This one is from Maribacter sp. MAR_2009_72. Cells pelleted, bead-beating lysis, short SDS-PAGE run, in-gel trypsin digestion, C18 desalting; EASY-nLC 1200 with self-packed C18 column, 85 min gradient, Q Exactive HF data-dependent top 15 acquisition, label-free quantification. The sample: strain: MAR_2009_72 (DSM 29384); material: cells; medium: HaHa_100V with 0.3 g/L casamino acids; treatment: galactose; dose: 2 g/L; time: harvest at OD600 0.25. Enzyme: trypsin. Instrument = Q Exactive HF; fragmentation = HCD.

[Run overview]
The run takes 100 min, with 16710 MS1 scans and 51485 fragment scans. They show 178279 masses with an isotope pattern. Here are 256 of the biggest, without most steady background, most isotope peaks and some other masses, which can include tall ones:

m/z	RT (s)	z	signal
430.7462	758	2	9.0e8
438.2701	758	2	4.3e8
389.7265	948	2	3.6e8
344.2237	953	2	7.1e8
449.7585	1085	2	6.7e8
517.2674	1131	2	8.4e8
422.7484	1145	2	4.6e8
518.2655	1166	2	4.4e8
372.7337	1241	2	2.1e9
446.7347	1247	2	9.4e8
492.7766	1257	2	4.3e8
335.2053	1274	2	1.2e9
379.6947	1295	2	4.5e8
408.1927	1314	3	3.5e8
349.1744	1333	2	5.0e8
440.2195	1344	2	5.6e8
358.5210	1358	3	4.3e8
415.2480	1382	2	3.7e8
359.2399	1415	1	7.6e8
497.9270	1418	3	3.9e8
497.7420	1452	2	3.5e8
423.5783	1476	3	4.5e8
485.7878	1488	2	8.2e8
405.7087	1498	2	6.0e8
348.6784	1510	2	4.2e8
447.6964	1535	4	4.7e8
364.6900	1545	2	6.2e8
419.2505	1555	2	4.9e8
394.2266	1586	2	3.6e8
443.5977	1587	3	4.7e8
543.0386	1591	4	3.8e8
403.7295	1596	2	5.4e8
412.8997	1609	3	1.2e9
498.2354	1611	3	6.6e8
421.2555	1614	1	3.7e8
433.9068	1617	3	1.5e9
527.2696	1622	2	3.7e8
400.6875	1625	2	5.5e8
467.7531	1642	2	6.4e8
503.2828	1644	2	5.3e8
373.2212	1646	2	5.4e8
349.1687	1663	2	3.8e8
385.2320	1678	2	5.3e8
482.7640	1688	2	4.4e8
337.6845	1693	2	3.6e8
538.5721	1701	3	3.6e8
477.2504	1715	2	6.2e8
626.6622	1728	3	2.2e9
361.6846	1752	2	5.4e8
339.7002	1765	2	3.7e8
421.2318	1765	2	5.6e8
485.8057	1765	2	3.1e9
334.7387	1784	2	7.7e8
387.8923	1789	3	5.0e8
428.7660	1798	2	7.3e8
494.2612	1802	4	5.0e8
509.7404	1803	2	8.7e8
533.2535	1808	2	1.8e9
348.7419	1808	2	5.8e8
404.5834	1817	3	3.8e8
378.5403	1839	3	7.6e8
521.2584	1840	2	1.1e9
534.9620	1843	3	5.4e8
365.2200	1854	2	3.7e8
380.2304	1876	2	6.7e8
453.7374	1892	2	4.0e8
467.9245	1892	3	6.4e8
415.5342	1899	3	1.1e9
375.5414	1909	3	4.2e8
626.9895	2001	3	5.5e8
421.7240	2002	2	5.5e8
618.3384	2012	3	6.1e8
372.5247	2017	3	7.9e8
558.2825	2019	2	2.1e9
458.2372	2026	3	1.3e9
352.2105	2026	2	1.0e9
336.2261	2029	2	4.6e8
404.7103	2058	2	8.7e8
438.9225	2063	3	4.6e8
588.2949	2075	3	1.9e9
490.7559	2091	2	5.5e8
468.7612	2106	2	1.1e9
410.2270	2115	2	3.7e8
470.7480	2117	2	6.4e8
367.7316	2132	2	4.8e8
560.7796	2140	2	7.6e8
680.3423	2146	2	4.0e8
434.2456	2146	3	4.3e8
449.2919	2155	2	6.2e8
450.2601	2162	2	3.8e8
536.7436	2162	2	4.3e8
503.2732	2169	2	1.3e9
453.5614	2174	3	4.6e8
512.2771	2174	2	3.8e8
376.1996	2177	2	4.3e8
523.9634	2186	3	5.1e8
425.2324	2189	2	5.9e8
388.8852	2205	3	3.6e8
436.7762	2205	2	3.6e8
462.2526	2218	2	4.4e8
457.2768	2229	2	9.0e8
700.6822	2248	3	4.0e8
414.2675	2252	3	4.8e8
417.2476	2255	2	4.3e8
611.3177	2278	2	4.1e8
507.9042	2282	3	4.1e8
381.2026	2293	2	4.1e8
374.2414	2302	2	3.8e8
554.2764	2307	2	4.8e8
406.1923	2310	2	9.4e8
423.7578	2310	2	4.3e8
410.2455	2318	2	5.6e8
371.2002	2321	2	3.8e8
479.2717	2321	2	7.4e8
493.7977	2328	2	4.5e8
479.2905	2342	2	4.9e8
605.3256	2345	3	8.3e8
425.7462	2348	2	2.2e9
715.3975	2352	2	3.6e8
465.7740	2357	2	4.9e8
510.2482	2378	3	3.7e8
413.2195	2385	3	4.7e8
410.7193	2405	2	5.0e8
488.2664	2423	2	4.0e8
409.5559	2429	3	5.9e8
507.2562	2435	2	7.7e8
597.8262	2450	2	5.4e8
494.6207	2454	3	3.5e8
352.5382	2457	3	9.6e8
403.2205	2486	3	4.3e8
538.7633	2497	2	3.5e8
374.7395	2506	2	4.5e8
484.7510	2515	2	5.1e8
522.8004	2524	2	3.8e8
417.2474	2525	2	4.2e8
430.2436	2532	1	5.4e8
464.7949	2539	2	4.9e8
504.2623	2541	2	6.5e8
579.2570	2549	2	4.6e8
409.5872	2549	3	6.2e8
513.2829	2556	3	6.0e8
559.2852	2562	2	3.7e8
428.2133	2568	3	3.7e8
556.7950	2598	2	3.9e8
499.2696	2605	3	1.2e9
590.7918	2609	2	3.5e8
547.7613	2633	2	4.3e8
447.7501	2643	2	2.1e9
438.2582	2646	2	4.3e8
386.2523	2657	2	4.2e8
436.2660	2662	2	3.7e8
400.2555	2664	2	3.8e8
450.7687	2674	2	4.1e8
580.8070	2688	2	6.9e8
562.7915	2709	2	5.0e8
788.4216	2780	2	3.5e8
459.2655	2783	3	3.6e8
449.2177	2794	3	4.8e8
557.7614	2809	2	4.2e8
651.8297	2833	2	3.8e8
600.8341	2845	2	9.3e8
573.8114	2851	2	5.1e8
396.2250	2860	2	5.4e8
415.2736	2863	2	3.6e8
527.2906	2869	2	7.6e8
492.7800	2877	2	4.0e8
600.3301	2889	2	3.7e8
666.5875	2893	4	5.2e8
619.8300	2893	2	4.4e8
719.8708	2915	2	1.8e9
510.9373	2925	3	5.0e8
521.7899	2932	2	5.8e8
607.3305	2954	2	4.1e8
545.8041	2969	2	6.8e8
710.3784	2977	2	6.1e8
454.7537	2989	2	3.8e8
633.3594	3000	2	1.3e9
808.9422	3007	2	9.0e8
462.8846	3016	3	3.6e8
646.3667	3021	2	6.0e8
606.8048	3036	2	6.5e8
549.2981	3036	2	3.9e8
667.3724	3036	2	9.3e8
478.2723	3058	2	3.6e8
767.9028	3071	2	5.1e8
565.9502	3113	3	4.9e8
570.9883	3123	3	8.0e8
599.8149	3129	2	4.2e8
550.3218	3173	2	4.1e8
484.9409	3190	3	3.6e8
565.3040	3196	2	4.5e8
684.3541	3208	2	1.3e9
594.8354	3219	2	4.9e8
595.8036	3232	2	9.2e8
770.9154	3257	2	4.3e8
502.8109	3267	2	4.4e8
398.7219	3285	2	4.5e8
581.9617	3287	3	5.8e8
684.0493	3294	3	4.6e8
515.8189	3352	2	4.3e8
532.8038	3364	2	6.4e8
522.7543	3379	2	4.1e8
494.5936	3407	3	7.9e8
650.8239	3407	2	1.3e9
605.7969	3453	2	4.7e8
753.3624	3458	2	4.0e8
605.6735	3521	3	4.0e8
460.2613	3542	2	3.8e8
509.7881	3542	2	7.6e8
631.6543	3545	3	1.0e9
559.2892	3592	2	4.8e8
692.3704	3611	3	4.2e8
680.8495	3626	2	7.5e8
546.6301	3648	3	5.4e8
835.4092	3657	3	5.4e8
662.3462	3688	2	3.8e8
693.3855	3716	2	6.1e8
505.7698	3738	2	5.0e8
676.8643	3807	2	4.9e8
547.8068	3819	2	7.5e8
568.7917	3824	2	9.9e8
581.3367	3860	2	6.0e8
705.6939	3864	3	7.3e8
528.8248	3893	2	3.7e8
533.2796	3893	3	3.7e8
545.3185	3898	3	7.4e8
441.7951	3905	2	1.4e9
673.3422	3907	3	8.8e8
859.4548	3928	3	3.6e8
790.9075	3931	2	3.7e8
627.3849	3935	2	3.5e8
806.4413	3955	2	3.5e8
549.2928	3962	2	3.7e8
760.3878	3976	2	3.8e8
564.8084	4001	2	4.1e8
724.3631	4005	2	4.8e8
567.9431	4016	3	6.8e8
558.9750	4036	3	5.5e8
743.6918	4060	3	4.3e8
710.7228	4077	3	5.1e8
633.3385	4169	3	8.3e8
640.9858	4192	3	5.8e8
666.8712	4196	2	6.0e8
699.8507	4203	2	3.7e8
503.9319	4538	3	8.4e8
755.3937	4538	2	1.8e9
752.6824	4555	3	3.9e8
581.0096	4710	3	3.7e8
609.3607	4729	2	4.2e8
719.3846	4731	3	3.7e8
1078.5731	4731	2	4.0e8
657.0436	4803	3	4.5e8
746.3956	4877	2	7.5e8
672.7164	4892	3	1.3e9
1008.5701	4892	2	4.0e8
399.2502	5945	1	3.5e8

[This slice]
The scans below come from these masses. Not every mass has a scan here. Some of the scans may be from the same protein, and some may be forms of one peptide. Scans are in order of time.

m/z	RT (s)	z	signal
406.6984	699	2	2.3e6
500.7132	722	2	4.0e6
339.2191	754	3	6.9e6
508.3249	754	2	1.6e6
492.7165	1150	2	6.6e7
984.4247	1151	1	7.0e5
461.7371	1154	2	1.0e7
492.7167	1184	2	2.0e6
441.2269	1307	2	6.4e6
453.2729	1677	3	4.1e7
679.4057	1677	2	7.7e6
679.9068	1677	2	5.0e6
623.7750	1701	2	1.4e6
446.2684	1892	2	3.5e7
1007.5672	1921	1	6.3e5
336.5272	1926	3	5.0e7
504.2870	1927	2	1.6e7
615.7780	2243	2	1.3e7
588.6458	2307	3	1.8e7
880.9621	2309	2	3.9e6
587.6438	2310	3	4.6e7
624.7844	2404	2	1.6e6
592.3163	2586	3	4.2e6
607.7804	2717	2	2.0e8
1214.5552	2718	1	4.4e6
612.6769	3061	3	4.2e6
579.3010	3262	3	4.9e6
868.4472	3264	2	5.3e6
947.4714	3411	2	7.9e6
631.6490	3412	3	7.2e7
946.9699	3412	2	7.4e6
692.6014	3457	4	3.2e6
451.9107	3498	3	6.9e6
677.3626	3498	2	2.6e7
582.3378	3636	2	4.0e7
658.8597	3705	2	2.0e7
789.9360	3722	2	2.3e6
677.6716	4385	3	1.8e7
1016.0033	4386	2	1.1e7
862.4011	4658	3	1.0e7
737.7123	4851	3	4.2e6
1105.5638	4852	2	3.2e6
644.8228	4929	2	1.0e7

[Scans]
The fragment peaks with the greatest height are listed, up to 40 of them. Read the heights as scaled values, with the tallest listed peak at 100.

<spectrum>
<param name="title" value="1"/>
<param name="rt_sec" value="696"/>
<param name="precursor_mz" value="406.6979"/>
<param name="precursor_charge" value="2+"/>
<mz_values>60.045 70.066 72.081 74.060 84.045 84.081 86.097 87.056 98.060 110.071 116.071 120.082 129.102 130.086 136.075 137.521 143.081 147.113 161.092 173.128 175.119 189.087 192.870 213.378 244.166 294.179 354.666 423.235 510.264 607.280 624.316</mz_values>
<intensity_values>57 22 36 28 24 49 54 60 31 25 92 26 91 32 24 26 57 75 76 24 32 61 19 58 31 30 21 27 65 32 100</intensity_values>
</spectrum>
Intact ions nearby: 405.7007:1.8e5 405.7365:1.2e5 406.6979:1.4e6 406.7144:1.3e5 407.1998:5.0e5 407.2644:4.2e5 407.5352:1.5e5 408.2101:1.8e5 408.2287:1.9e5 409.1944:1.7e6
ID: STNSTFR
Certainty: 80%
Runners-up: none close
Annotated peaks: 175.119: y1 | 423.235: y3 | 510.264: y4 | 624.316: y5 | 189.087: b2 | 607.280: y5-NH3 | 354.666: y6-NH3++ | 60.045: a1 | 161.092: a2 | 74.060: immonium T | 87.056: immonium N | 120.082: immonium F

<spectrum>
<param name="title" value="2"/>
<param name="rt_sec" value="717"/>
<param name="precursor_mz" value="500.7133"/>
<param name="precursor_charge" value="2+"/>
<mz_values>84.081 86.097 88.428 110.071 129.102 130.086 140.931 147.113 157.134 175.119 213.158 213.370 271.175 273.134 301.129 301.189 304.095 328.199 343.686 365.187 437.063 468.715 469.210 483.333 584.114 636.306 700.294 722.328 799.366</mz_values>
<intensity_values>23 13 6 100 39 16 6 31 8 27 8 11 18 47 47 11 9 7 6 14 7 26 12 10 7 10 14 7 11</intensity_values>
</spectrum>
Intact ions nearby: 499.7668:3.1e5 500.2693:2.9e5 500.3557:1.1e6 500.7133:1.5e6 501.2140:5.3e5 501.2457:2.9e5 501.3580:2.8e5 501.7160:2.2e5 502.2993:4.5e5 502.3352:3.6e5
ID: HYYGDAM(+15.99)K
Certainty: 90%
Runners-up: none close
Annotated peaks: 147.113: y1 | 365.187: y3 | 700.294: y6 | 301.129: b2 | 129.102: y1-H2O | 130.086: y1-NH3 | 301.189: y3-CH4SO | 799.366: y7-CH4SO | 273.134: a2 | 468.715: prec-CH4SO++ | 84.081: immonium K-NH3 | 110.071: immonium H

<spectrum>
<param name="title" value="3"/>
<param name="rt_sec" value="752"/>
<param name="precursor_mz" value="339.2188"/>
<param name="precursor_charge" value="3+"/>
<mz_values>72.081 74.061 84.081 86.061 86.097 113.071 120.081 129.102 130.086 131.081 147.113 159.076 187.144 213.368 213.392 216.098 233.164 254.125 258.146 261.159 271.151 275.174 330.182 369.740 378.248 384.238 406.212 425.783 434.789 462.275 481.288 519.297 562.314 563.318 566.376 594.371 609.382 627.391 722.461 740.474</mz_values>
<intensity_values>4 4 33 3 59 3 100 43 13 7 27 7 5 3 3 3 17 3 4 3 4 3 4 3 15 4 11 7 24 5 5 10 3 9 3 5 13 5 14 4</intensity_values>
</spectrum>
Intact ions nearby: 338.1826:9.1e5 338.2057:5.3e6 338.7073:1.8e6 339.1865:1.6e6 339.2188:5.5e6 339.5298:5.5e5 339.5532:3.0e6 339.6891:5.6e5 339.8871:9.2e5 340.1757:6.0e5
ID: FLNRPIKK
Certainty: 90%
Runners-up: none close
Annotated peaks: 147.113: y1 | 74.061: y1++ | 378.248: y6++ | 434.789: y7++ | 261.159: b2 | 129.102: y1-H2O | 130.086: y1-NH3 | 233.164: a2 | 271.151: int(NR) | 384.238: int(LNR) | 481.288: int(LNRP) | 84.081: immonium K-NH3 | 86.097: immonium L/I | 120.081: immonium F

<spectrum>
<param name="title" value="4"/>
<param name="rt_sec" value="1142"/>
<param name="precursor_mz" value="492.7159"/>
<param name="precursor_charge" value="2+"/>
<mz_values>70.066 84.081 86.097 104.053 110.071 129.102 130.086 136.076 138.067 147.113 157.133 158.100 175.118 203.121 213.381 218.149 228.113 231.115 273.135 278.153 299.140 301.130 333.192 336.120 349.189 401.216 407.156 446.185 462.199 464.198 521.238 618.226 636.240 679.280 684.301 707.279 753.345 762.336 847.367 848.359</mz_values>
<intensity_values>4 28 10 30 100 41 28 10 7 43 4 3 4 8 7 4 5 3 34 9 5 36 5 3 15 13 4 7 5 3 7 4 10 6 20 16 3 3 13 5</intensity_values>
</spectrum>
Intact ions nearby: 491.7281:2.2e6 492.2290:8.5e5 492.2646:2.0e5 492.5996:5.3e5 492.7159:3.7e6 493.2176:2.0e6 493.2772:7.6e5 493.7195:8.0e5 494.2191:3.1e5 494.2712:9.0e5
Compared with scan 2, this peptide measures about 15.99 Da lighter. Shared peaks include scan 2's b2 and y1. Moved by the same mass: that scan's y3 to 349.189, y6 to 684.301.
ID: HYYGDAMK
Certainty: 99%
Runners-up: none close
Annotated peaks: 147.113: y1 | 278.153: y2 | 349.189: y3 | 521.238: y5 | 684.301: y6 | 847.367: y7 | 301.130: b2 | 464.198: b3 | 636.240: b5 | 707.279: b6 | 129.102: y1-H2O | 130.086: y1-NH3 | 446.185: b3-H2O | 618.226: b5-H2O | 273.135: a2 | 679.280: a6 | 336.120: int(YGD) | 407.156: int(YGDA) | 84.081: immonium K-NH3 | 104.053: immonium M | 110.071: immonium H | 136.076: immonium Y

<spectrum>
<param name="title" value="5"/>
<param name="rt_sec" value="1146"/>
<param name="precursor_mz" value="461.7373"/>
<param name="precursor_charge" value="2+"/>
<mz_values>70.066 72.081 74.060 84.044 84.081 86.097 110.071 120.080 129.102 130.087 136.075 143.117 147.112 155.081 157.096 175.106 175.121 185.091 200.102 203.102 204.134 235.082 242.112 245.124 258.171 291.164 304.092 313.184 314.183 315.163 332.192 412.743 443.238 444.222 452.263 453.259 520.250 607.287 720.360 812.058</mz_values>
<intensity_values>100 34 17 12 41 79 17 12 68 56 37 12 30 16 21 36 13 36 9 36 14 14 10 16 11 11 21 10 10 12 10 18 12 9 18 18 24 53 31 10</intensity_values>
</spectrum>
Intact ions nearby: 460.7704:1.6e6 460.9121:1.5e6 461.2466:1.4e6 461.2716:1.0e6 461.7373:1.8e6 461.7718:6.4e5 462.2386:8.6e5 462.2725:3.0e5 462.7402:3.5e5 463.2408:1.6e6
ID: TTLSGMQGK
Certainty: 95%
Runners-up: none close
Annotated peaks: 147.112: y1 | 204.134: y2 | 332.192: y3 | 520.250: y5 | 607.287: y6 | 720.360: y7 | 203.102: b2 | 129.102: y1-H2O | 130.087: y1-NH3 | 314.183: y3-H2O | 315.163: y3-NH3 | 185.091: b2-H2O | 74.060: a1 | 175.106: a2 | 84.044: immonium Q-NH3 | 84.081: immonium K-NH3 | 86.097: immonium L/I

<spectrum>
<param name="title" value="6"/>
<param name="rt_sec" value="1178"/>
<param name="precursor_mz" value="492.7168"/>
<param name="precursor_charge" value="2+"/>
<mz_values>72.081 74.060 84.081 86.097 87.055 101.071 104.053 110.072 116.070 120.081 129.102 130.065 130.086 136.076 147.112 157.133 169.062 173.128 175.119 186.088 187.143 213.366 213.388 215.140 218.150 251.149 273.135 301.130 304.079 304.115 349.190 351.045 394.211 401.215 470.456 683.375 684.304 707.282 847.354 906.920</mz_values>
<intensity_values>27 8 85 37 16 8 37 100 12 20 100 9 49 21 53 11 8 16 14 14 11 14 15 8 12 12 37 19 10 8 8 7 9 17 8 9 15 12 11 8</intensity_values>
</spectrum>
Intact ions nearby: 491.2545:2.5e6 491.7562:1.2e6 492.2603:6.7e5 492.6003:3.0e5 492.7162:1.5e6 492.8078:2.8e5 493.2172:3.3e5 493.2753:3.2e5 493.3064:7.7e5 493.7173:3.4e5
The same precursor as scan 4. Shared peaks include scan 4's b2, b6, y1, y3, y6 and y7.
ID: HYYGDAMK
Certainty: 99%
Runners-up: none close
Annotated peaks: 147.112: y1 | 349.190: y3 | 684.304: y6 | 847.354: y7 | 301.130: b2 | 707.282: b6 | 129.102: y1-H2O | 130.086: y1-NH3 | 273.135: a2 | 84.081: immonium K-NH3 | 104.053: immonium M | 110.072: immonium H | 136.076: immonium Y

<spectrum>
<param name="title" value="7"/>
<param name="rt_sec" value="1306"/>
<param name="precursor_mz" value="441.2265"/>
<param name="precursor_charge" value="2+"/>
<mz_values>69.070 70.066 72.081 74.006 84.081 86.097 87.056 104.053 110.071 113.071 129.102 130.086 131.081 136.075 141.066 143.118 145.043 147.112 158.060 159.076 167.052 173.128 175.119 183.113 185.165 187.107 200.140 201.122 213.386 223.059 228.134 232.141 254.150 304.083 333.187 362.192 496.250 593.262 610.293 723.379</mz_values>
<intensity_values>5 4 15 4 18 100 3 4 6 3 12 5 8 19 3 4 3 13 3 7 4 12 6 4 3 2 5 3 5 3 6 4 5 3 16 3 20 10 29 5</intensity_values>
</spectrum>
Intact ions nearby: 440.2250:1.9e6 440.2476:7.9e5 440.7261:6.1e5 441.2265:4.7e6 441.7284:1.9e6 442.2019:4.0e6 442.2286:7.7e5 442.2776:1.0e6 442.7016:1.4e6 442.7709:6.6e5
ID: ASINYTGR
Certainty: 99%
Runners-up: none close
Annotated peaks: 175.119: y1 | 232.141: y2 | 333.187: y3 | 496.250: y4 | 610.293: y5 | 723.379: y6 | 362.192: y6++ | 159.076: b2 | 593.262: y5-NH3 | 141.066: b2-H2O | 254.150: b3-H2O | 131.081: a2 | 173.128: int(SI-CO) | 183.113: int(SI-H2O) | 200.140: int(IN-CO) | 201.122: int(SI) | 228.134: int(IN) | 86.097: immonium L/I | 87.056: immonium N | 136.075: immonium Y

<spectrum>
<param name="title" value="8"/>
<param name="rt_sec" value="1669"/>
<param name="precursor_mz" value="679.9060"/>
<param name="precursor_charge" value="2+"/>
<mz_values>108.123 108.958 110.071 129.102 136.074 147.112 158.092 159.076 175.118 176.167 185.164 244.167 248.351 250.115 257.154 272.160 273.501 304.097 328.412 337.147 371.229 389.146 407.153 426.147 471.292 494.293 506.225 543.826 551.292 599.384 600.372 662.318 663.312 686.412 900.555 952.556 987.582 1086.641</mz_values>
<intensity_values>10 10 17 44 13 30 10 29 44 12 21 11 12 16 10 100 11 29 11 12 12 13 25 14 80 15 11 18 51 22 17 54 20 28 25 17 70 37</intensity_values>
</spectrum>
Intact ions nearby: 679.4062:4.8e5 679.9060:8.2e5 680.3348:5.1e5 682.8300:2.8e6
ID: SAIVSTLSKPVQK with an M+1 precursor
Certainty: 99%
Runners-up: none close
Annotated peaks: 147.112: y1 | 471.292: y4 | 599.384: y5 | 686.412: y6 | 900.555: y8 | 987.582: y9 | 494.293: y9++ | 1086.641: y10 | 543.826: y10++ | 600.372: y11++ | 159.076: b2 | 272.160: b3 | 371.229: b4 | 129.102: y1-H2O | 244.167: a3

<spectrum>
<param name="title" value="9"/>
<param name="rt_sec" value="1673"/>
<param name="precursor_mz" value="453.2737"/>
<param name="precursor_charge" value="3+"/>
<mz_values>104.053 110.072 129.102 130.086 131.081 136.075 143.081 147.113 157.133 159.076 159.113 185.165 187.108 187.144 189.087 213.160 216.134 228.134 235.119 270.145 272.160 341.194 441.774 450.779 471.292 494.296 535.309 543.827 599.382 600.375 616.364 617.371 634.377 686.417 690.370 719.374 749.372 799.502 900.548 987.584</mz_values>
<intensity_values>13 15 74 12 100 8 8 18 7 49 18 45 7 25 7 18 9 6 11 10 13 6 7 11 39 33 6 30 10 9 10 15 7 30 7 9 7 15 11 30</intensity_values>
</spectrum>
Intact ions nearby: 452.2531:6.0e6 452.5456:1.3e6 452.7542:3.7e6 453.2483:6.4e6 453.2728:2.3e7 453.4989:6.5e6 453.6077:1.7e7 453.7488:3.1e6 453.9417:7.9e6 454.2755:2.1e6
ID: SAIVSTLSKPVQK
Certainty: 99%
Runners-up: none close
Annotated peaks: 147.113: y1 | 471.292: y4 | 599.382: y5 | 686.417: y6 | 799.502: y7 | 900.548: y8 | 450.779: y8++ | 987.584: y9 | 494.296: y9++ | 543.827: y10++ | 600.375: y11++ | 159.076: b2 | 272.160: b3 | 129.102: y1-H2O | 130.086: y1-NH3 | 441.774: y8-H2O++ | 131.081: a2 | 159.113: int(VS-CO) | 185.165: int(IV-CO) | 187.108: int(VS) | 189.087: int(ST) | 213.160: int(IV) | 216.134: int(SK) | 228.134: int(VQ)

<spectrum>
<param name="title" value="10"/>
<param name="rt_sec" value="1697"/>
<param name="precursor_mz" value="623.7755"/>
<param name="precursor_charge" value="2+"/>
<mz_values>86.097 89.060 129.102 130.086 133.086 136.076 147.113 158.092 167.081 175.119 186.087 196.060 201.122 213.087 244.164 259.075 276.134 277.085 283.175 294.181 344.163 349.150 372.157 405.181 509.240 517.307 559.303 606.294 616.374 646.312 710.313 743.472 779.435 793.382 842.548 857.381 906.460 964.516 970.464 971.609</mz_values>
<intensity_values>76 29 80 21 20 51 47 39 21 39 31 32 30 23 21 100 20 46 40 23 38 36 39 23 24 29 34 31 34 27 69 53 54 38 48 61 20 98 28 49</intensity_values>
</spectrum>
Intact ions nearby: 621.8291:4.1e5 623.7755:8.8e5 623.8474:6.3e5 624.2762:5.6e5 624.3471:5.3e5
ID: EM(+15.99)IFSSNM(+15.99)AGK
Certainty: 90%
Runners-up: none close
Annotated peaks: 147.113: y1 | 710.313: y7 | 857.381: y8 | 970.464: y9 | 277.085: b2 | 129.102: y1-H2O | 130.086: y1-NH3 | 405.181: y4-NH3 | 646.312: y7-CH4SO | 793.382: y8-CH4SO | 213.087: b2-CH4SO | 259.075: b2-H2O | 372.157: b3-H2O | 86.097: immonium L/I

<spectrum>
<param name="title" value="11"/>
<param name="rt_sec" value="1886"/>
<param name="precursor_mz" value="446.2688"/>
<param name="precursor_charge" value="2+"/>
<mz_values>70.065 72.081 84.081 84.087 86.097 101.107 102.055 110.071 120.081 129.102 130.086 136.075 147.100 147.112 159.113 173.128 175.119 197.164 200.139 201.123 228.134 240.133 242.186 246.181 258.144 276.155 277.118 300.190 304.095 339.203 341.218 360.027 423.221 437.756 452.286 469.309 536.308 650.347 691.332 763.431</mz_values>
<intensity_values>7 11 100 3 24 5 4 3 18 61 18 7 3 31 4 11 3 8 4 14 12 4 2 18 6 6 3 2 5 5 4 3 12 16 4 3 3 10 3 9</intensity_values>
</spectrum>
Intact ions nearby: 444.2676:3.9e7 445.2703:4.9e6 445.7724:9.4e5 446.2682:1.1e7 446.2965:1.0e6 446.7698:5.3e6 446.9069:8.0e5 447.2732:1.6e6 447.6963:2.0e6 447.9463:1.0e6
ID: KLNIFEK
Certainty: 99%
Runners-up: none close
Annotated peaks: 147.112: y1 | 276.155: y2 | 423.221: y3 | 536.308: y4 | 650.347: y5 | 763.431: y6 | 242.186: b2 | 469.309: b4 | 129.102: y1-H2O | 130.086: y1-NH3 | 258.144: y2-H2O | 339.203: b3-NH3 | 452.286: b4-NH3 | 101.107: a1 | 437.756: prec-NH3++ | 341.218: int(LNI) | 84.081: immonium K-NH3 | 86.097: immonium L/I | 102.055: immonium E | 120.081: immonium F

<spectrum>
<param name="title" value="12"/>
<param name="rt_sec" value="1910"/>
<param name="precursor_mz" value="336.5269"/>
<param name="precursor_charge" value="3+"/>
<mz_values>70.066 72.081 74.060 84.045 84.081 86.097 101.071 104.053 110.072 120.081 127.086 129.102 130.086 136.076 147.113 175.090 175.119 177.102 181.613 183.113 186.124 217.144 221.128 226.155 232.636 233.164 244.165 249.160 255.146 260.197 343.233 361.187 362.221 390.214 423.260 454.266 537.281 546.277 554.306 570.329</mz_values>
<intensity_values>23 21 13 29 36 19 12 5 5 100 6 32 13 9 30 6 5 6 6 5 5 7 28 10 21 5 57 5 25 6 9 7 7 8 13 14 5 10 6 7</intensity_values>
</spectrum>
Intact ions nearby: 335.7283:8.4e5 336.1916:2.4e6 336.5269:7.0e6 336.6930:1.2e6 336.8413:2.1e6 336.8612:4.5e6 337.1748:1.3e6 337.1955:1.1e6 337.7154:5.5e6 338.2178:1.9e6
ID: GKGFFQVPK
Certainty: 99%
Runners-up: none close
Annotated peaks: 147.113: y1 | 74.060: y1++ | 244.165: y2 | 343.233: y3 | 186.124: b2 | 390.214: b4 | 537.281: b5 | 129.102: y1-H2O | 130.086: y1-NH3 | 226.155: y2-H2O | 454.266: y4-NH3 | 362.221: a4 | 70.066: immonium P | 72.081: immonium V | 84.045: immonium Q-NH3 | 84.081: immonium K-NH3 | 101.071: immonium Q | 120.081: immonium F

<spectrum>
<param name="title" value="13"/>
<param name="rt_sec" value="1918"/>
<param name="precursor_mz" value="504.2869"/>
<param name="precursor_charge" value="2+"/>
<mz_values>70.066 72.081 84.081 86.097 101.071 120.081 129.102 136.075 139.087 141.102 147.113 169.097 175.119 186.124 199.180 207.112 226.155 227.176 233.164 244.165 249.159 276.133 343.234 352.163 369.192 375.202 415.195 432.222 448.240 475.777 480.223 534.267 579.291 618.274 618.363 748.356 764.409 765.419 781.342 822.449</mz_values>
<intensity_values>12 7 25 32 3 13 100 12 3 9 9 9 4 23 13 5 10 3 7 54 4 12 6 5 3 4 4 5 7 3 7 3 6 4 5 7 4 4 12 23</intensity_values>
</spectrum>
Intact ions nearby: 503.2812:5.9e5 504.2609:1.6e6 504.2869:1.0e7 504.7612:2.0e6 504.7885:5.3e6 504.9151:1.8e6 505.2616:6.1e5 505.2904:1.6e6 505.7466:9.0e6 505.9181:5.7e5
Same neutral mass as scan 12, at another charge and at about the same time. Recurring here: scan 12's b2, y1, y2 and y3.
ID: GKGFFQVPK
Certainty: 99%
Runners-up: none close
Annotated peaks: 147.113: y1 | 244.165: y2 | 343.234: y3 | 618.363: y5 | 822.449: y7 | 475.777: y8++ | 186.124: b2 | 764.409: b7 | 129.102: y1-H2O | 226.155: y2-H2O | 169.097: b2-NH3 | 352.163: int(GFF) | 375.202: int(FQV) | 480.223: int(GFFQ) | 70.066: immonium P | 72.081: immonium V | 84.081: immonium K-NH3 | 101.071: immonium Q | 120.081: immonium F

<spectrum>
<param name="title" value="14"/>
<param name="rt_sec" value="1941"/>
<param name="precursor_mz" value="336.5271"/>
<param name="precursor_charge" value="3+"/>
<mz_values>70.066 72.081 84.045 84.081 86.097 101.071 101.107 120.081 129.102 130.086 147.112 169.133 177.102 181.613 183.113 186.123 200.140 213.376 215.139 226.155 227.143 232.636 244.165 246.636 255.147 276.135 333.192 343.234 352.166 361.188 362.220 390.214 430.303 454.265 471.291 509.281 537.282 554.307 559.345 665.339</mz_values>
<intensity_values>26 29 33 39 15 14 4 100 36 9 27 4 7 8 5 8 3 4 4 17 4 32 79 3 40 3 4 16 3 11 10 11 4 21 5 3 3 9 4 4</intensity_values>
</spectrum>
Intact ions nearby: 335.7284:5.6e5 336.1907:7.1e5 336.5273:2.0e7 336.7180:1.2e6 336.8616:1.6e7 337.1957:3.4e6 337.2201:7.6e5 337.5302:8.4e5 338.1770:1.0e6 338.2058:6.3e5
Same neutral mass as scan 13, in a different charge state and at about the same time. Recurring here: scan 13's b2, y1, y2 and y3.
ID: GKGFFQVPK
Certainty: 99%
Runners-up: none close
Annotated peaks: 147.112: y1 | 244.165: y2 | 343.234: y3 | 471.291: y4 | 186.123: b2 | 390.214: b4 | 537.282: b5 | 665.339: b6 | 129.102: y1-H2O | 130.086: y1-NH3 | 226.155: y2-H2O | 454.265: y4-NH3 | 362.220: a4 | 276.135: int(FQ) | 333.192: int(KGF) | 352.166: int(GFF) | 70.066: immonium P | 72.081: immonium V | 84.045: immonium Q-NH3 | 84.081: immonium K-NH3 | 101.071: immonium Q | 101.107: immonium K | 120.081: immonium F

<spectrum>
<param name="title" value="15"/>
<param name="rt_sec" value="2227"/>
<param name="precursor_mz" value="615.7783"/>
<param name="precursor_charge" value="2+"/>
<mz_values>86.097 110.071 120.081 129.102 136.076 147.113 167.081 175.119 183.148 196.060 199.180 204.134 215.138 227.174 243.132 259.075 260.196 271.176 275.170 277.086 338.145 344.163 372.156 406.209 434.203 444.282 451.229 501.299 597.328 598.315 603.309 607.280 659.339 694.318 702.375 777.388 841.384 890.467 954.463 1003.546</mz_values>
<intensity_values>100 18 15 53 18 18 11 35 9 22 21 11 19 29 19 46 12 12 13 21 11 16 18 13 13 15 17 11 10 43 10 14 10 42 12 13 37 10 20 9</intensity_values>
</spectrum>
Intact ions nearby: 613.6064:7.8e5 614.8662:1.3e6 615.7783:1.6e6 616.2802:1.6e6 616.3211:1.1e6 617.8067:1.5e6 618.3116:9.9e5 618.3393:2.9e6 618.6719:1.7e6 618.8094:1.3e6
Compared with scan 10, the neutral mass is about 15.99 Da lighter. Recurring here: that scan's b2 and y1. Moved by the same mass: that scan's y7 to 694.318, y8 to 841.384, y9 to 954.463.
ID: EM(+15.99)IFSSNMAGK
Certainty: 99%
Runners-up: none close
Annotated peaks: 147.113: y1 | 204.134: y2 | 275.170: y3 | 406.209: y4 | 607.280: y6 | 694.318: y7 | 841.384: y8 | 954.463: y9 | 277.086: b2 | 129.102: y1-H2O | 259.075: b2-H2O | 372.156: b3-H2O | 86.097: immonium L/I | 120.081: immonium F

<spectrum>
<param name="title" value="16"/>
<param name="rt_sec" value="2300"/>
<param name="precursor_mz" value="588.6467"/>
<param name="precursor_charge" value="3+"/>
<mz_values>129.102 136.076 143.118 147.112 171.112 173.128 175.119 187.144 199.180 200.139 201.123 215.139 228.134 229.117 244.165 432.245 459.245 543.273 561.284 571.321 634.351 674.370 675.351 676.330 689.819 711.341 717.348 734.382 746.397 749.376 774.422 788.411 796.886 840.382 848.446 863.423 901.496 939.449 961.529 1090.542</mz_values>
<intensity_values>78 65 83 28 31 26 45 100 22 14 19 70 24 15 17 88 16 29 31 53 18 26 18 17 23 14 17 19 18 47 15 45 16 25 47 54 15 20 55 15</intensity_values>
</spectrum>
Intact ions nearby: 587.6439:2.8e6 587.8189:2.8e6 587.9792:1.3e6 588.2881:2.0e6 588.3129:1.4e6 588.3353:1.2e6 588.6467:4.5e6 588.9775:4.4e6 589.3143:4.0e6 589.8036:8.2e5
ID: LLNEKGEFLNAEQGAK with an M+3 precursor
Certainty: 55%
Runners-up: FKGNNLTPGYWKNPK (15%)
Annotated peaks for the leading candidate: 147.112: y1 | 717.348: y7 | 129.102: y1-H2O | 200.139: y2-H2O | 201.123: y2-NH3 | 199.180: a2

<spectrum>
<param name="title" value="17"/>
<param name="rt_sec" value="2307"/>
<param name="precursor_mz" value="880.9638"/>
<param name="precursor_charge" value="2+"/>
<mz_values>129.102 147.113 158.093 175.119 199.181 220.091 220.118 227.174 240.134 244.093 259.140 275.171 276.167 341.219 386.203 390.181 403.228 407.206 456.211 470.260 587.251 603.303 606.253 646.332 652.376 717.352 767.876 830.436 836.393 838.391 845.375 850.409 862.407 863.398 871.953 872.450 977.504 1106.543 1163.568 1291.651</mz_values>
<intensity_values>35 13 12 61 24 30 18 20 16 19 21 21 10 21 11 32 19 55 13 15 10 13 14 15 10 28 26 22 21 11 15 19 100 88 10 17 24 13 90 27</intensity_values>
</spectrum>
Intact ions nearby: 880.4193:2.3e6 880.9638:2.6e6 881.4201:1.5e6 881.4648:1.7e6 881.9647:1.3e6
ID: LLNEKGEFLNAEQGAK
Certainty: 99%
Runners-up: none close
Annotated peaks: 147.113: y1 | 275.171: y3 | 403.228: y4 | 603.303: y6 | 717.352: y7 | 830.436: y8 | 977.504: y9 | 1106.543: y10 | 1163.568: y11 | 1291.651: y12 | 646.332: y12++ | 767.876: y14++ | 227.174: b2 | 341.219: b3 | 470.260: b4 | 129.102: y1-H2O | 386.203: y4-NH3 | 407.206: y8-NH3++ | 199.181: a2 | 871.953: prec-H2O++ | 872.450: prec-NH3++ | 244.093: int(NE)

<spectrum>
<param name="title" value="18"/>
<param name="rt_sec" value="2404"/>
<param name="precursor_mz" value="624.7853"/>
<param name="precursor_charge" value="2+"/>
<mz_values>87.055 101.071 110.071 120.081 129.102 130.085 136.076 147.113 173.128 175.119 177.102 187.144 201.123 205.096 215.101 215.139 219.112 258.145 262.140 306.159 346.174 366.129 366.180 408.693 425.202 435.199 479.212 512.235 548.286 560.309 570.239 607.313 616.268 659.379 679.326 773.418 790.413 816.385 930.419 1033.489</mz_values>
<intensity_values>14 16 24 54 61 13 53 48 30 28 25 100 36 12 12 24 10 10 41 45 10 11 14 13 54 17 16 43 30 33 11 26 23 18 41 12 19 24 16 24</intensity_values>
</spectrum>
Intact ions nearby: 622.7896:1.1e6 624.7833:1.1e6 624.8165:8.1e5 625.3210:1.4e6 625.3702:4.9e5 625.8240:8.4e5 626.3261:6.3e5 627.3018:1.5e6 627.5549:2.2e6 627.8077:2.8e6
ID: GFNNHMIEMR
Certainty: 99%
Runners-up: none close
Annotated peaks: 175.119: y1 | 306.159: y2 | 435.199: y3 | 548.286: y4 | 679.326: y5 | 816.385: y6 | 408.693: y6++ | 930.419: y7 | 205.096: b2 | 570.239: b5 | 177.102: a2 | 616.268: prec-NH3++ | 87.055: immonium N | 110.071: immonium H | 120.081: immonium F

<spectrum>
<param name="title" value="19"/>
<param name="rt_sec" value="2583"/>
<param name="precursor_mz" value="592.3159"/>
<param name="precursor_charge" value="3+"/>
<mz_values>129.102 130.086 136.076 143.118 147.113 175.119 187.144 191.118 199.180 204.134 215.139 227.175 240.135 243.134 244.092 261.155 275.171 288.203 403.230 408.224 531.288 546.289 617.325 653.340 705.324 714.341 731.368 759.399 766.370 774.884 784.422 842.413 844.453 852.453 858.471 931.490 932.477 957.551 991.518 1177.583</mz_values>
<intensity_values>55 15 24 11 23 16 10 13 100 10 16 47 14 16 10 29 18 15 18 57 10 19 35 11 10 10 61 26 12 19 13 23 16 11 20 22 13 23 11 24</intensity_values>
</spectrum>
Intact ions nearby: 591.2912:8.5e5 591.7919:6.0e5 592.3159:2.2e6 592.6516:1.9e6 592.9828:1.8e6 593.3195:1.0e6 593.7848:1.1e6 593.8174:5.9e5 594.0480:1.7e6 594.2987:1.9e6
Compared with scan 17, this peptide measures about 14.01 Da heavier. Recurring here: scan 17's b2, y1, y3 and y4. Moved by the same mass: scan 17's y6 to 617.325, y7 to 731.368, y8 to 844.453, y9 to 991.518, y11 to 1177.583.
ID: LLNEKGEFLNAE(+14.02)QGAK
Certainty: 90%
Runners-up: none close
Annotated peaks: 147.113: y1 | 275.171: y3 | 403.230: y4 | 546.289: y5 | 617.325: y6 | 731.368: y7 | 844.453: y8 | 991.518: y9 | 1177.583: y11 | 653.340: y12++ | 774.884: y14++ | 227.175: b2 | 784.422: b7 | 931.490: b8 | 129.102: y1-H2O | 130.086: y1-NH3 | 714.341: y7-NH3 | 766.370: y14-NH3++ | 199.180: a2 | 244.092: int(NE)

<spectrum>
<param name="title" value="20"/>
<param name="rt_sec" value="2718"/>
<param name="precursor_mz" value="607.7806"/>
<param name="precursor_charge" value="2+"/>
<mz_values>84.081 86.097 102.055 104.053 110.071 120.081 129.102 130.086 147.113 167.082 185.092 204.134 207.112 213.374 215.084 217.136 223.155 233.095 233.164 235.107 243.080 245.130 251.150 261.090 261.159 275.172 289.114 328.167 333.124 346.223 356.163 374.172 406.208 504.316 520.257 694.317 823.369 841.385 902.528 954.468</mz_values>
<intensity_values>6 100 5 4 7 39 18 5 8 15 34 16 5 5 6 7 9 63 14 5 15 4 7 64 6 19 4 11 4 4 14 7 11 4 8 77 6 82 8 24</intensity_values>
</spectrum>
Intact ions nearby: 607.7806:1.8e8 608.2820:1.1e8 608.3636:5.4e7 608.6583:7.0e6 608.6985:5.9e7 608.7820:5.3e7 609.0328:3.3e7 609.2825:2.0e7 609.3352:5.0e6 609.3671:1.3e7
Relative to scan 15, this peptide measures about 16.00 Da lighter. Recurring here: that scan's y1, y2, y3, y4, y7, y8 and y9. Moved by the same mass: that scan's b2 to 261.090.
ID: EMIFSSNMAGK
Certainty: 99%
Runners-up: none close
Annotated peaks: 147.113: y1 | 204.134: y2 | 275.172: y3 | 406.208: y4 | 520.257: y5 | 694.317: y7 | 841.385: y8 | 954.468: y9 | 261.090: b2 | 374.172: b3 | 129.102: y1-H2O | 130.086: y1-NH3 | 823.369: y8-H2O | 243.080: b2-H2O | 356.163: b3-H2O | 102.055: a1 | 233.095: a2 | 207.112: int(FS-CO) | 217.136: int(MI-CO) | 233.164: int(IF-CO) | 235.107: int(FS) | 245.130: int(MI) | 261.159: int(IF) | 289.114: int(SSN) | 333.124: int(SNM) | 84.081: immonium K-NH3 | 86.097: immonium L/I | 104.053: immonium M | 120.081: immonium F

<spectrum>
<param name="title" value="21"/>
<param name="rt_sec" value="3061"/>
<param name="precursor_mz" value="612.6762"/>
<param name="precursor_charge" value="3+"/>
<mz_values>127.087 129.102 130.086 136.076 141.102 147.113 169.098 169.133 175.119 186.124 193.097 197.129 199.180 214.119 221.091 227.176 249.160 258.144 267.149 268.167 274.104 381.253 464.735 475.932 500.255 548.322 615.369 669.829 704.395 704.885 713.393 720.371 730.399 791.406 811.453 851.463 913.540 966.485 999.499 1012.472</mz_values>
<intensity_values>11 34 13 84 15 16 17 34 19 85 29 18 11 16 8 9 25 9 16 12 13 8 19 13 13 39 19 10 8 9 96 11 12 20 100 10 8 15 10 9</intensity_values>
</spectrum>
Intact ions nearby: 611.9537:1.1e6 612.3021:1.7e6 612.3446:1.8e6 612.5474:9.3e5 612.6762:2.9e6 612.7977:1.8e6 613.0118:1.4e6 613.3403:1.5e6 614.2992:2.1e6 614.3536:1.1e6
ID: NVPVPGLIISDDQGVRR with an M+1 precursor
Certainty: 90%
Runners-up: none close
Annotated peaks: 175.119: y1 | 615.369: y5 | 730.399: y6 | 713.393: y13++ | 811.453: y15++ | 214.119: b2 | 704.395: y13-H2O++ | 704.885: y13-NH3++ | 186.124: a2 | 268.167: int(PGL) | 381.253: int(PGLI)

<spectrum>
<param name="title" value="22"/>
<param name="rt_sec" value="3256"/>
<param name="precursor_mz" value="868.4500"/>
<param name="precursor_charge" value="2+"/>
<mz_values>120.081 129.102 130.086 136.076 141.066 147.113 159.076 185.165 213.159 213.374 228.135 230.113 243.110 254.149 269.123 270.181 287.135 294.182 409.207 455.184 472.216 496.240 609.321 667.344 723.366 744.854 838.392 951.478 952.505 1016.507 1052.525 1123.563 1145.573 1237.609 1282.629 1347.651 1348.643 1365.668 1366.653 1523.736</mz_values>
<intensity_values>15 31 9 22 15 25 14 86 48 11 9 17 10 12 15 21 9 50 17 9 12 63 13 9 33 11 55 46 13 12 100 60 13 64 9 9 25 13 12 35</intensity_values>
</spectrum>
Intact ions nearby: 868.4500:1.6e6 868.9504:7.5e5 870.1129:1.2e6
ID: VLGTQNATLDNISDFK
Certainty: 99%
Runners-up: none close
Annotated peaks: 147.113: y1 | 294.182: y2 | 409.207: y3 | 496.240: y4 | 609.321: y5 | 723.366: y6 | 838.392: y7 | 951.478: y8 | 1052.525: y9 | 1123.563: y10 | 1237.609: y11 | 1365.668: y12 | 1523.736: y14 | 213.159: b2 | 270.181: b3 | 129.102: y1-H2O | 130.086: y1-NH3 | 1347.651: y12-H2O | 1348.643: y12-NH3 | 667.344: b7-NH3 | 185.165: a2 | 141.066: int(GT-H2O) | 159.076: int(GT) | 228.135: int(NI) | 230.113: int(TQ) | 243.110: int(QN) | 269.123: int(GTQ-H2O) | 287.135: int(GTQ) | 120.081: immonium F

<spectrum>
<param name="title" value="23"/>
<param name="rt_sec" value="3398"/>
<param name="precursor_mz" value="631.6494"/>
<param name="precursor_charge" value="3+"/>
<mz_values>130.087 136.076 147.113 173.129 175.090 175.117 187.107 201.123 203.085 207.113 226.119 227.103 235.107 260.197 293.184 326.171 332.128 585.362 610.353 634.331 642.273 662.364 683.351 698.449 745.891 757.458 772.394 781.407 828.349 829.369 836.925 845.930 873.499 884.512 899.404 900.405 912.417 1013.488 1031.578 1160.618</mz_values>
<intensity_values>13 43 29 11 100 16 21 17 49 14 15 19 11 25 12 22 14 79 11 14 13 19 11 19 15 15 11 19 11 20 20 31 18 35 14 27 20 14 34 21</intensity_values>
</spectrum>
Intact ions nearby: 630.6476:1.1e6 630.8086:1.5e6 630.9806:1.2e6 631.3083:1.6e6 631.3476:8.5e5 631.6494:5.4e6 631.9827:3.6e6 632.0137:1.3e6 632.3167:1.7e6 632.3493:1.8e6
ID: AMEASDKEFGELPEVLK
Certainty: 99%
Runners-up: none close
Annotated peaks: 147.113: y1 | 260.197: y2 | 585.362: y5 | 293.184: y5++ | 698.449: y6 | 884.512: y8 | 1031.578: y9 | 1160.618: y10 | 745.891: y13++ | 781.407: y14++ | 845.930: y15++ | 203.085: b2 | 332.128: b3 | 130.087: y1-NH3 | 836.925: y15-H2O++ | 175.090: a2 | 227.103: int(PE) | 326.171: int(PEV)

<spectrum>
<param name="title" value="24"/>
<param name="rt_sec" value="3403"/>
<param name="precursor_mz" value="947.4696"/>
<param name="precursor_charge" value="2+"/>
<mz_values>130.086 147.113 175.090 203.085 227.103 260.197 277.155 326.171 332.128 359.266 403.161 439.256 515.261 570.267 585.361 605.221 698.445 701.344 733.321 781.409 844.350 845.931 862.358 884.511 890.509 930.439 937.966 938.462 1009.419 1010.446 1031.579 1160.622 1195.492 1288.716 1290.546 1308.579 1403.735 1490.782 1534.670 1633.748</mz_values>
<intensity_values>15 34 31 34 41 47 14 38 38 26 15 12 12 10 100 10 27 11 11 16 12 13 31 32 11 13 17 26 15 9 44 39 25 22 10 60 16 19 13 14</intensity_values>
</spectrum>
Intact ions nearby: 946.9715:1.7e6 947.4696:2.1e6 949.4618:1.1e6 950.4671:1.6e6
ID: AMEASDKEFGELPEVLK with an M+1 precursor
Certainty: 99%
Runners-up: none close
Annotated peaks: 147.113: y1 | 260.197: y2 | 359.266: y3 | 585.361: y5 | 698.445: y6 | 884.511: y8 | 1031.579: y9 | 1160.622: y10 | 1288.716: y11 | 1403.735: y12 | 1490.782: y13 | 781.409: y14++ | 845.931: y15++ | 203.085: b2 | 332.128: b3 | 403.161: b4 | 605.221: b6 | 733.321: b7 | 862.358: b8 | 1009.419: b9 | 1195.492: b11 | 1308.579: b12 | 1534.670: b14 | 1633.748: b15 | 130.086: y1-NH3 | 844.350: b8-H2O | 175.090: a2 | 937.966: prec-H2O++ | 938.462: prec-NH3++ | 227.103: int(PE) | 326.171: int(PEV) | 439.256: int(LPEV)

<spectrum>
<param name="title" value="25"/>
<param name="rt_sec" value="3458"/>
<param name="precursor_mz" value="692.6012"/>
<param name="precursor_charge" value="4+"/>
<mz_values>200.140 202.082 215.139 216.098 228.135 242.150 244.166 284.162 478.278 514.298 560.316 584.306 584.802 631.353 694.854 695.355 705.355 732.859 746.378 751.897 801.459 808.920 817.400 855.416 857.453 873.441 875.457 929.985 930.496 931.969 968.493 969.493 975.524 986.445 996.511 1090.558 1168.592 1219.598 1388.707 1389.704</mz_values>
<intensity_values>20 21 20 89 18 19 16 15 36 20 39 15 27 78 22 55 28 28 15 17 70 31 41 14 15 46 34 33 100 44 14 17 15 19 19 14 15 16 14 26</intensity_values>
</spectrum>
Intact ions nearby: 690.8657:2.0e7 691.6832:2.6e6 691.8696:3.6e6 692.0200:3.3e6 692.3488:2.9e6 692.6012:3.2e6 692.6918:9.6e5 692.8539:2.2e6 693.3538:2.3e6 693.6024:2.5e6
ID: unassigned

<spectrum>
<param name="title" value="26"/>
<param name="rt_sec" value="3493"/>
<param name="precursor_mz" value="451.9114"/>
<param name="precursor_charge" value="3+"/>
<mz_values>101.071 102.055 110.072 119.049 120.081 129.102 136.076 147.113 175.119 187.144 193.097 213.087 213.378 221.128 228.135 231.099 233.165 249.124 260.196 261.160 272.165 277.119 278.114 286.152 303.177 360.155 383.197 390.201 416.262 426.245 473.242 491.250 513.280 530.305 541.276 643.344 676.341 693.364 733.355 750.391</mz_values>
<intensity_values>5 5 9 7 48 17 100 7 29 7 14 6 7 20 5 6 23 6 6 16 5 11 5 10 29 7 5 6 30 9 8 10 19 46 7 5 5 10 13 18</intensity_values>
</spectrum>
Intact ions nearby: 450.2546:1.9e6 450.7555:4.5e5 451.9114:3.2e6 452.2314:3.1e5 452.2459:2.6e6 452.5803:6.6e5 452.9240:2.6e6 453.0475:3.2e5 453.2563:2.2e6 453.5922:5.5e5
ID: LFETLGYNIQR
Certainty: 99%
Runners-up: none close
Annotated peaks: 175.119: y1 | 303.177: y2 | 416.262: y3 | 530.305: y4 | 693.364: y5 | 750.391: y6 | 261.160: b2 | 390.201: b3 | 491.250: b4 | 286.152: y2-NH3 | 513.280: y4-NH3 | 676.341: y5-NH3 | 733.355: y6-NH3 | 473.242: b4-H2O | 643.344: b6-H2O | 233.165: a2 | 213.087: int(ET-H2O) | 228.135: int(NI) | 231.099: int(ET) | 249.124: int(FE-CO) | 277.119: int(FE) | 278.114: int(YN) | 101.071: immonium Q | 102.055: immonium E | 120.081: immonium F | 136.076: immonium Y

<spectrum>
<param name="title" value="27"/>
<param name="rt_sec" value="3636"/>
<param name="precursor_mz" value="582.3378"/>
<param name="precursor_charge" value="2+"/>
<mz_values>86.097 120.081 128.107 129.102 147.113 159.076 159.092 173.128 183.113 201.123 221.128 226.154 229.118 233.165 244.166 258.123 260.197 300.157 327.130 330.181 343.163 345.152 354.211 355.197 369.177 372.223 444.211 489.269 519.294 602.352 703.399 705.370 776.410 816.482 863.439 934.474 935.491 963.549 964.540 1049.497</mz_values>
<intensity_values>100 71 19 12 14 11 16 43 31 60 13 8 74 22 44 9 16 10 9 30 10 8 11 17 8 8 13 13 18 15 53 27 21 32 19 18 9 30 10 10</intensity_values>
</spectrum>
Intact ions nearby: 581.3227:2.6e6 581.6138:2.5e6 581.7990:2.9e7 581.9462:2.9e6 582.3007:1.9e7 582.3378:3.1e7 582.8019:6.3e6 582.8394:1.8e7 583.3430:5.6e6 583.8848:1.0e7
ID: VTFLTLNDIK
Certainty: 99%
Runners-up: none close
Annotated peaks: 147.113: y1 | 260.197: y2 | 489.269: y4 | 602.352: y5 | 703.399: y6 | 816.482: y7 | 963.549: y8 | 201.123: b2 | 129.102: y1-H2O | 183.113: b2-H2O | 330.181: b3-H2O | 173.128: a2 | 343.163: int(LND) | 444.211: int(TLND) | 86.097: immonium L/I | 120.081: immonium F
Probably mixed in: LDASAWFQPK, charge 2, m/z 581.80; its peaks: 229.118: b2 | 244.166: y2 | 300.157: b3 | 372.223: y3 | 519.294: y4 | 705.370: y5 | 776.410: y6 | 863.439: y7 | 934.474: y8

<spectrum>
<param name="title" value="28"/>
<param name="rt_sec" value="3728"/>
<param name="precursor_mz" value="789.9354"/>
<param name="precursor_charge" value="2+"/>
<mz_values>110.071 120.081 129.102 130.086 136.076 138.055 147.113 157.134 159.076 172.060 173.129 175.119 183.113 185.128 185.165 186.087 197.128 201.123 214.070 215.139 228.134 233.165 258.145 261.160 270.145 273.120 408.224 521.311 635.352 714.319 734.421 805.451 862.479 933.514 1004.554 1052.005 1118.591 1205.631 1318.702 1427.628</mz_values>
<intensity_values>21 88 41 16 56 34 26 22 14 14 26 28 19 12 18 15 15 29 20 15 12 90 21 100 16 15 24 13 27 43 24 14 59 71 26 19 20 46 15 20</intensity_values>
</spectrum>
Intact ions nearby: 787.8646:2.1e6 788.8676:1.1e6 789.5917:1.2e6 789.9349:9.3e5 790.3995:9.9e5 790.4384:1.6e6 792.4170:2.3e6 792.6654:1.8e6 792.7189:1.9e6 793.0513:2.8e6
ID: LFISNAAGAVNLNFK
Certainty: 99%
Runners-up: none close
Annotated peaks: 147.113: y1 | 408.224: y3 | 521.311: y4 | 635.352: y5 | 734.421: y6 | 805.451: y7 | 862.479: y8 | 933.514: y9 | 1004.554: y10 | 1118.591: y11 | 1205.631: y12 | 1318.702: y13 | 261.160: b2 | 129.102: y1-H2O | 130.086: y1-NH3 | 233.165: a2 | 173.129: int(IS-CO) | 183.113: int(IS-H2O) | 186.087: int(NA) | 201.123: int(IS) | 228.134: int(NL) | 273.120: int(SNA) | 120.081: immonium F

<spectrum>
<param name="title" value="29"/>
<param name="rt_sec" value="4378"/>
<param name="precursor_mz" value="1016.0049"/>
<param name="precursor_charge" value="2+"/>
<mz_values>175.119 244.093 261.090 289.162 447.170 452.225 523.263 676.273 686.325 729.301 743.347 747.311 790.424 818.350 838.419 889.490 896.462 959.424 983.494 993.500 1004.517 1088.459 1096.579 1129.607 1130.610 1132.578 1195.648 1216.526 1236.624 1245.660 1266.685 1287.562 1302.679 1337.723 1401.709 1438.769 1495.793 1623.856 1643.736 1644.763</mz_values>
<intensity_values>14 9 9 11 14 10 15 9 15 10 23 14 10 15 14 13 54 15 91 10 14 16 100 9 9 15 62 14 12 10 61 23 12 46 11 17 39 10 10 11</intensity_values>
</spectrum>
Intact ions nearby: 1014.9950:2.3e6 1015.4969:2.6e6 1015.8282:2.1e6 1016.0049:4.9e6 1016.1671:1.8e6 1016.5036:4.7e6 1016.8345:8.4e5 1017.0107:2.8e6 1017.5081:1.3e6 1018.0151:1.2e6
ID: EMFGAGTAAVISPISGFGYR
Certainty: 98%
Runners-up: none close
Annotated peaks: 175.119: y1 | 686.325: y6 | 896.462: y8 | 983.494: y9 | 1096.579: y10 | 1195.648: y11 | 1266.685: y12 | 1337.723: y13 | 1438.769: y14 | 1495.793: y15 | 1623.856: y17 | 261.090: b2 | 447.170: b4-H2O | 676.273: b7-H2O | 747.311: b8-H2O | 818.350: b9-H2O
Probably mixed in: RNFLSTAVDQLGVGGEIAQETDGYAYNR, charge 3, m/z 1015.50; its peaks: 289.162: y2 | 452.225: y3 | 523.263: y4 | 743.347: y6 | 790.424: b7 | 889.490: b8 | 959.424: y8 | 1004.517: b9 | 1088.459: y9 | 1132.578: b10 | 1216.526: y10 | 1245.660: b11 | 1287.562: y11 | 1302.679: b12 | 1643.736: y15

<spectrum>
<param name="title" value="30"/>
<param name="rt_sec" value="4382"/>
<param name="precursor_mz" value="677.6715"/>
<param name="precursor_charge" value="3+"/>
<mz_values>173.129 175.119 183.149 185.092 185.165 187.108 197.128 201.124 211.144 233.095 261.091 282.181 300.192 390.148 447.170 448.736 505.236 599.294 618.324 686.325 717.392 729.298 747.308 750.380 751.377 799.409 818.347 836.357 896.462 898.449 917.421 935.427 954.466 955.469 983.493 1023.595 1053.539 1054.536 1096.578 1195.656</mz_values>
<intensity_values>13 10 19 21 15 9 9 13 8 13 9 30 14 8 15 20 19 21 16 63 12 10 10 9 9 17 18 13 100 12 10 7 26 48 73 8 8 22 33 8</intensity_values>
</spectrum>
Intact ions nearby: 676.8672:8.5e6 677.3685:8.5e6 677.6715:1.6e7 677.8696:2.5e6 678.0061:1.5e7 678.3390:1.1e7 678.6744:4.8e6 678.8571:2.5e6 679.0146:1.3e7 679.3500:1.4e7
Same neutral mass as scan 29, at another charge and at about the same time. The peaks in common include that scan's b2, y1, y6, y8, y9, y10 and y11.
ID: EMFGAGTAAVISPISGFGYR
Certainty: 90%
Runners-up: none close
Annotated peaks: 175.119: y1 | 599.294: y5 | 686.325: y6 | 799.409: y7 | 896.462: y8 | 448.736: y8++ | 983.493: y9 | 1096.578: y10 | 1195.656: y11 | 261.091: b2 | 836.357: b9 | 935.427: b10 | 390.148: b3-H2O | 447.170: b4-H2O | 747.308: b8-H2O | 818.347: b9-H2O | 917.421: b10-H2O | 233.095: a2 | 173.129: int(IS-CO) | 183.149: int(PI-CO) | 185.092: int(SP) | 201.124: int(IS) | 211.144: int(PI)
Probably mixed in: VSLVGFGSWSVSK, charge 2, m/z 676.86; its peaks: 187.108: b2 | 300.192: b3 | 750.380: y7 | 954.466: y9 | 1053.539: y10

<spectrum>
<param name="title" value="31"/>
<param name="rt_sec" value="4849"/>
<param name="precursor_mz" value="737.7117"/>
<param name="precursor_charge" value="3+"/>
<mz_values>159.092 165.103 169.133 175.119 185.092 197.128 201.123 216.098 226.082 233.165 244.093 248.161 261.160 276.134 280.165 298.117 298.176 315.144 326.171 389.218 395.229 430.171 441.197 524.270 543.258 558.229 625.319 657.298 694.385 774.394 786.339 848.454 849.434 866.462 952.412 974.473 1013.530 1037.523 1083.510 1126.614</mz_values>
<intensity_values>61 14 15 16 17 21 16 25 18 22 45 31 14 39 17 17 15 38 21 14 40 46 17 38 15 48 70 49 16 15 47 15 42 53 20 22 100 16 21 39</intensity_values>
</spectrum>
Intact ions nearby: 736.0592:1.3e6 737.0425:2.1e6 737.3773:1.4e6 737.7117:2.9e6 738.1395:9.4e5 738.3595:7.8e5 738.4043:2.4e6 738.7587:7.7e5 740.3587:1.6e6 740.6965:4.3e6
ID: NEWQVEPSILFQLTEFTK with an M+2 precursor
Certainty: 99%
Runners-up: none close
Annotated peaks: 248.161: y2 | 395.229: y3 | 524.270: y4 | 625.319: y5 | 866.462: y7 | 1013.530: y8 | 1126.614: y9 | 244.093: b2 | 430.171: b3 | 558.229: b4 | 657.298: b5 | 786.339: b6 | 1083.510: b9 | 848.454: y7-H2O | 849.434: y7-NH3 | 226.082: b2-H2O | 952.412: b8-H2O | 216.098: a2 | 185.092: int(PS) | 201.123: int(SI) | 233.165: int(LF-CO) | 261.160: int(LF) | 276.134: int(FQ) | 280.165: int(PSI-H2O) | 298.176: int(PSI) | 315.144: int(WQ) | 326.171: int(VEP) | 389.218: int(LFQ) | 543.258: int(EWQV) | 159.092: immonium W

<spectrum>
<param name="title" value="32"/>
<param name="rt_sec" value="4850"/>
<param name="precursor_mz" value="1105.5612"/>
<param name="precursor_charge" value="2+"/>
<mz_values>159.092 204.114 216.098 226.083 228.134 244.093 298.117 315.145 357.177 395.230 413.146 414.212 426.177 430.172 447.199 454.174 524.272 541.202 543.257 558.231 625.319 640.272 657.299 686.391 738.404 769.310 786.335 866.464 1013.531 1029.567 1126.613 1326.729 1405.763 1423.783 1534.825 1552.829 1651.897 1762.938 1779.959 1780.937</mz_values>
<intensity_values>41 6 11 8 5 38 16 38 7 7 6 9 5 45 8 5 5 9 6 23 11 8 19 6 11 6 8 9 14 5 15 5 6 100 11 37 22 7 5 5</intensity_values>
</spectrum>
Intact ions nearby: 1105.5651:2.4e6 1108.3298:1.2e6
ID: NEWQVEPSILFQLTEFTK with an M+1 precursor
Certainty: 99%
Runners-up: none close
Annotated peaks: 395.230: y3 | 524.272: y4 | 625.319: y5 | 738.404: y6 | 866.464: y7 | 1013.531: y8 | 1126.613: y9 | 1326.729: y11 | 1423.783: y12 | 1552.829: y13 | 1651.897: y14 | 1779.959: y15 | 244.093: b2 | 430.172: b3 | 558.231: b4 | 657.299: b5 | 786.335: b6 | 1405.763: y12-H2O | 1534.825: y13-H2O | 1762.938: y15-NH3 | 226.083: b2-H2O | 413.146: b3-NH3 | 541.202: b4-NH3 | 640.272: b5-NH3 | 769.310: b6-NH3 | 216.098: a2 | 228.134: int(QV) | 315.145: int(WQ) | 357.177: int(QVE) | 414.212: int(WQV) | 543.257: int(EWQV) | 686.391: int(PSILFQ) | 159.092: immonium W

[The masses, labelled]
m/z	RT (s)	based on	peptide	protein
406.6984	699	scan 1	STNSTFR (uncertain)	-
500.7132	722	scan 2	HYYGDAM(+15.99)K	-
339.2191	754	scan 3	FLNRPIKK	-
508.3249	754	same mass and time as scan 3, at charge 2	FLNRPIKK	-
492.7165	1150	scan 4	HYYGDAMK	-
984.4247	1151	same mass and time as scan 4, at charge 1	HYYGDAMK	-
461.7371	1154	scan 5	TTLSGMQGK	-
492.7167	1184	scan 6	HYYGDAMK	-
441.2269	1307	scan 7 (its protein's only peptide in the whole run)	ASINYTGR	Uncharacterized domain 1-containing protein (A0A1H4TDH6) (rests on one peptide)
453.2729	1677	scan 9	SAIVSTLSKPVQK	-
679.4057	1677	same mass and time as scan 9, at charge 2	SAIVSTLSKPVQK	-
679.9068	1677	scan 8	SAIVSTLSKPVQK with an M+1 precursor	-
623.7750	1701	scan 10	EM(+15.99)IFSSNM(+15.99)AGK	-
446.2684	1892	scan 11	KLNIFEK	-
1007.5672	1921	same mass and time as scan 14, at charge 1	GKGFFQVPK	-
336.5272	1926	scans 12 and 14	GKGFFQVPK	-
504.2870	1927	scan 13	GKGFFQVPK	-
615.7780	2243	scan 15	EM(+15.99)IFSSNMAGK	-
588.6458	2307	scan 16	LLNEKGEFLNAEQGAK with an M+3 precursor (uncertain)	-
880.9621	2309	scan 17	LLNEKGEFLNAEQGAK	-
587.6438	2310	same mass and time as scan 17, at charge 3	LLNEKGEFLNAEQGAK	-
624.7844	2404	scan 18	GFNNHMIEMR	-
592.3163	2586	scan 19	LLNEKGEFLNAE(+14.02)QGAK	-
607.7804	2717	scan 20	EMIFSSNMAGK	-
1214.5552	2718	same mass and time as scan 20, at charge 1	EMIFSSNMAGK	-
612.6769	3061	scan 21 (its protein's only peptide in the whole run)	NVPVPGLIISDDQGVRR with an M+1 precursor	Uncharacterized domain 1-containing protein (A0A1H4TDH6) (rests on one peptide)
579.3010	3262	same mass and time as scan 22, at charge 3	VLGTQNATLDNISDFK	-
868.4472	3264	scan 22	VLGTQNATLDNISDFK	-
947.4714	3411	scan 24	AMEASDKEFGELPEVLK with an M+1 precursor	-
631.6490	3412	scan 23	AMEASDKEFGELPEVLK	-
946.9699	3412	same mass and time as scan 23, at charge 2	AMEASDKEFGELPEVLK	-
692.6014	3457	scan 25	unassigned	-
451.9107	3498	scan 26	LFETLGYNIQR	-
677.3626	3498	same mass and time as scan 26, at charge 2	LFETLGYNIQR	-
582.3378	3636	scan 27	VTFLTLNDIK	-
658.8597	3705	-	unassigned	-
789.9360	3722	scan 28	LFISNAAGAVNLNFK	-
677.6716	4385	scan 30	EMFGAGTAAVISPISGFGYR	-
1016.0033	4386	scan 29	EMFGAGTAAVISPISGFGYR	-
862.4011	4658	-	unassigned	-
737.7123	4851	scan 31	NEWQVEPSILFQLTEFTK with an M+2 precursor	-
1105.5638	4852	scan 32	NEWQVEPSILFQLTEFTK with an M+1 precursor	-
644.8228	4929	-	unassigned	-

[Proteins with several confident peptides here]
- Scans 7 and 21: 2 peptides of Uncharacterized domain 1-containing protein (SAMN05192540_3434, A0A1H4TDH6, Maribacter dokdonensis). These scans cover residues 78-85 and 123-139 of its 181 residues.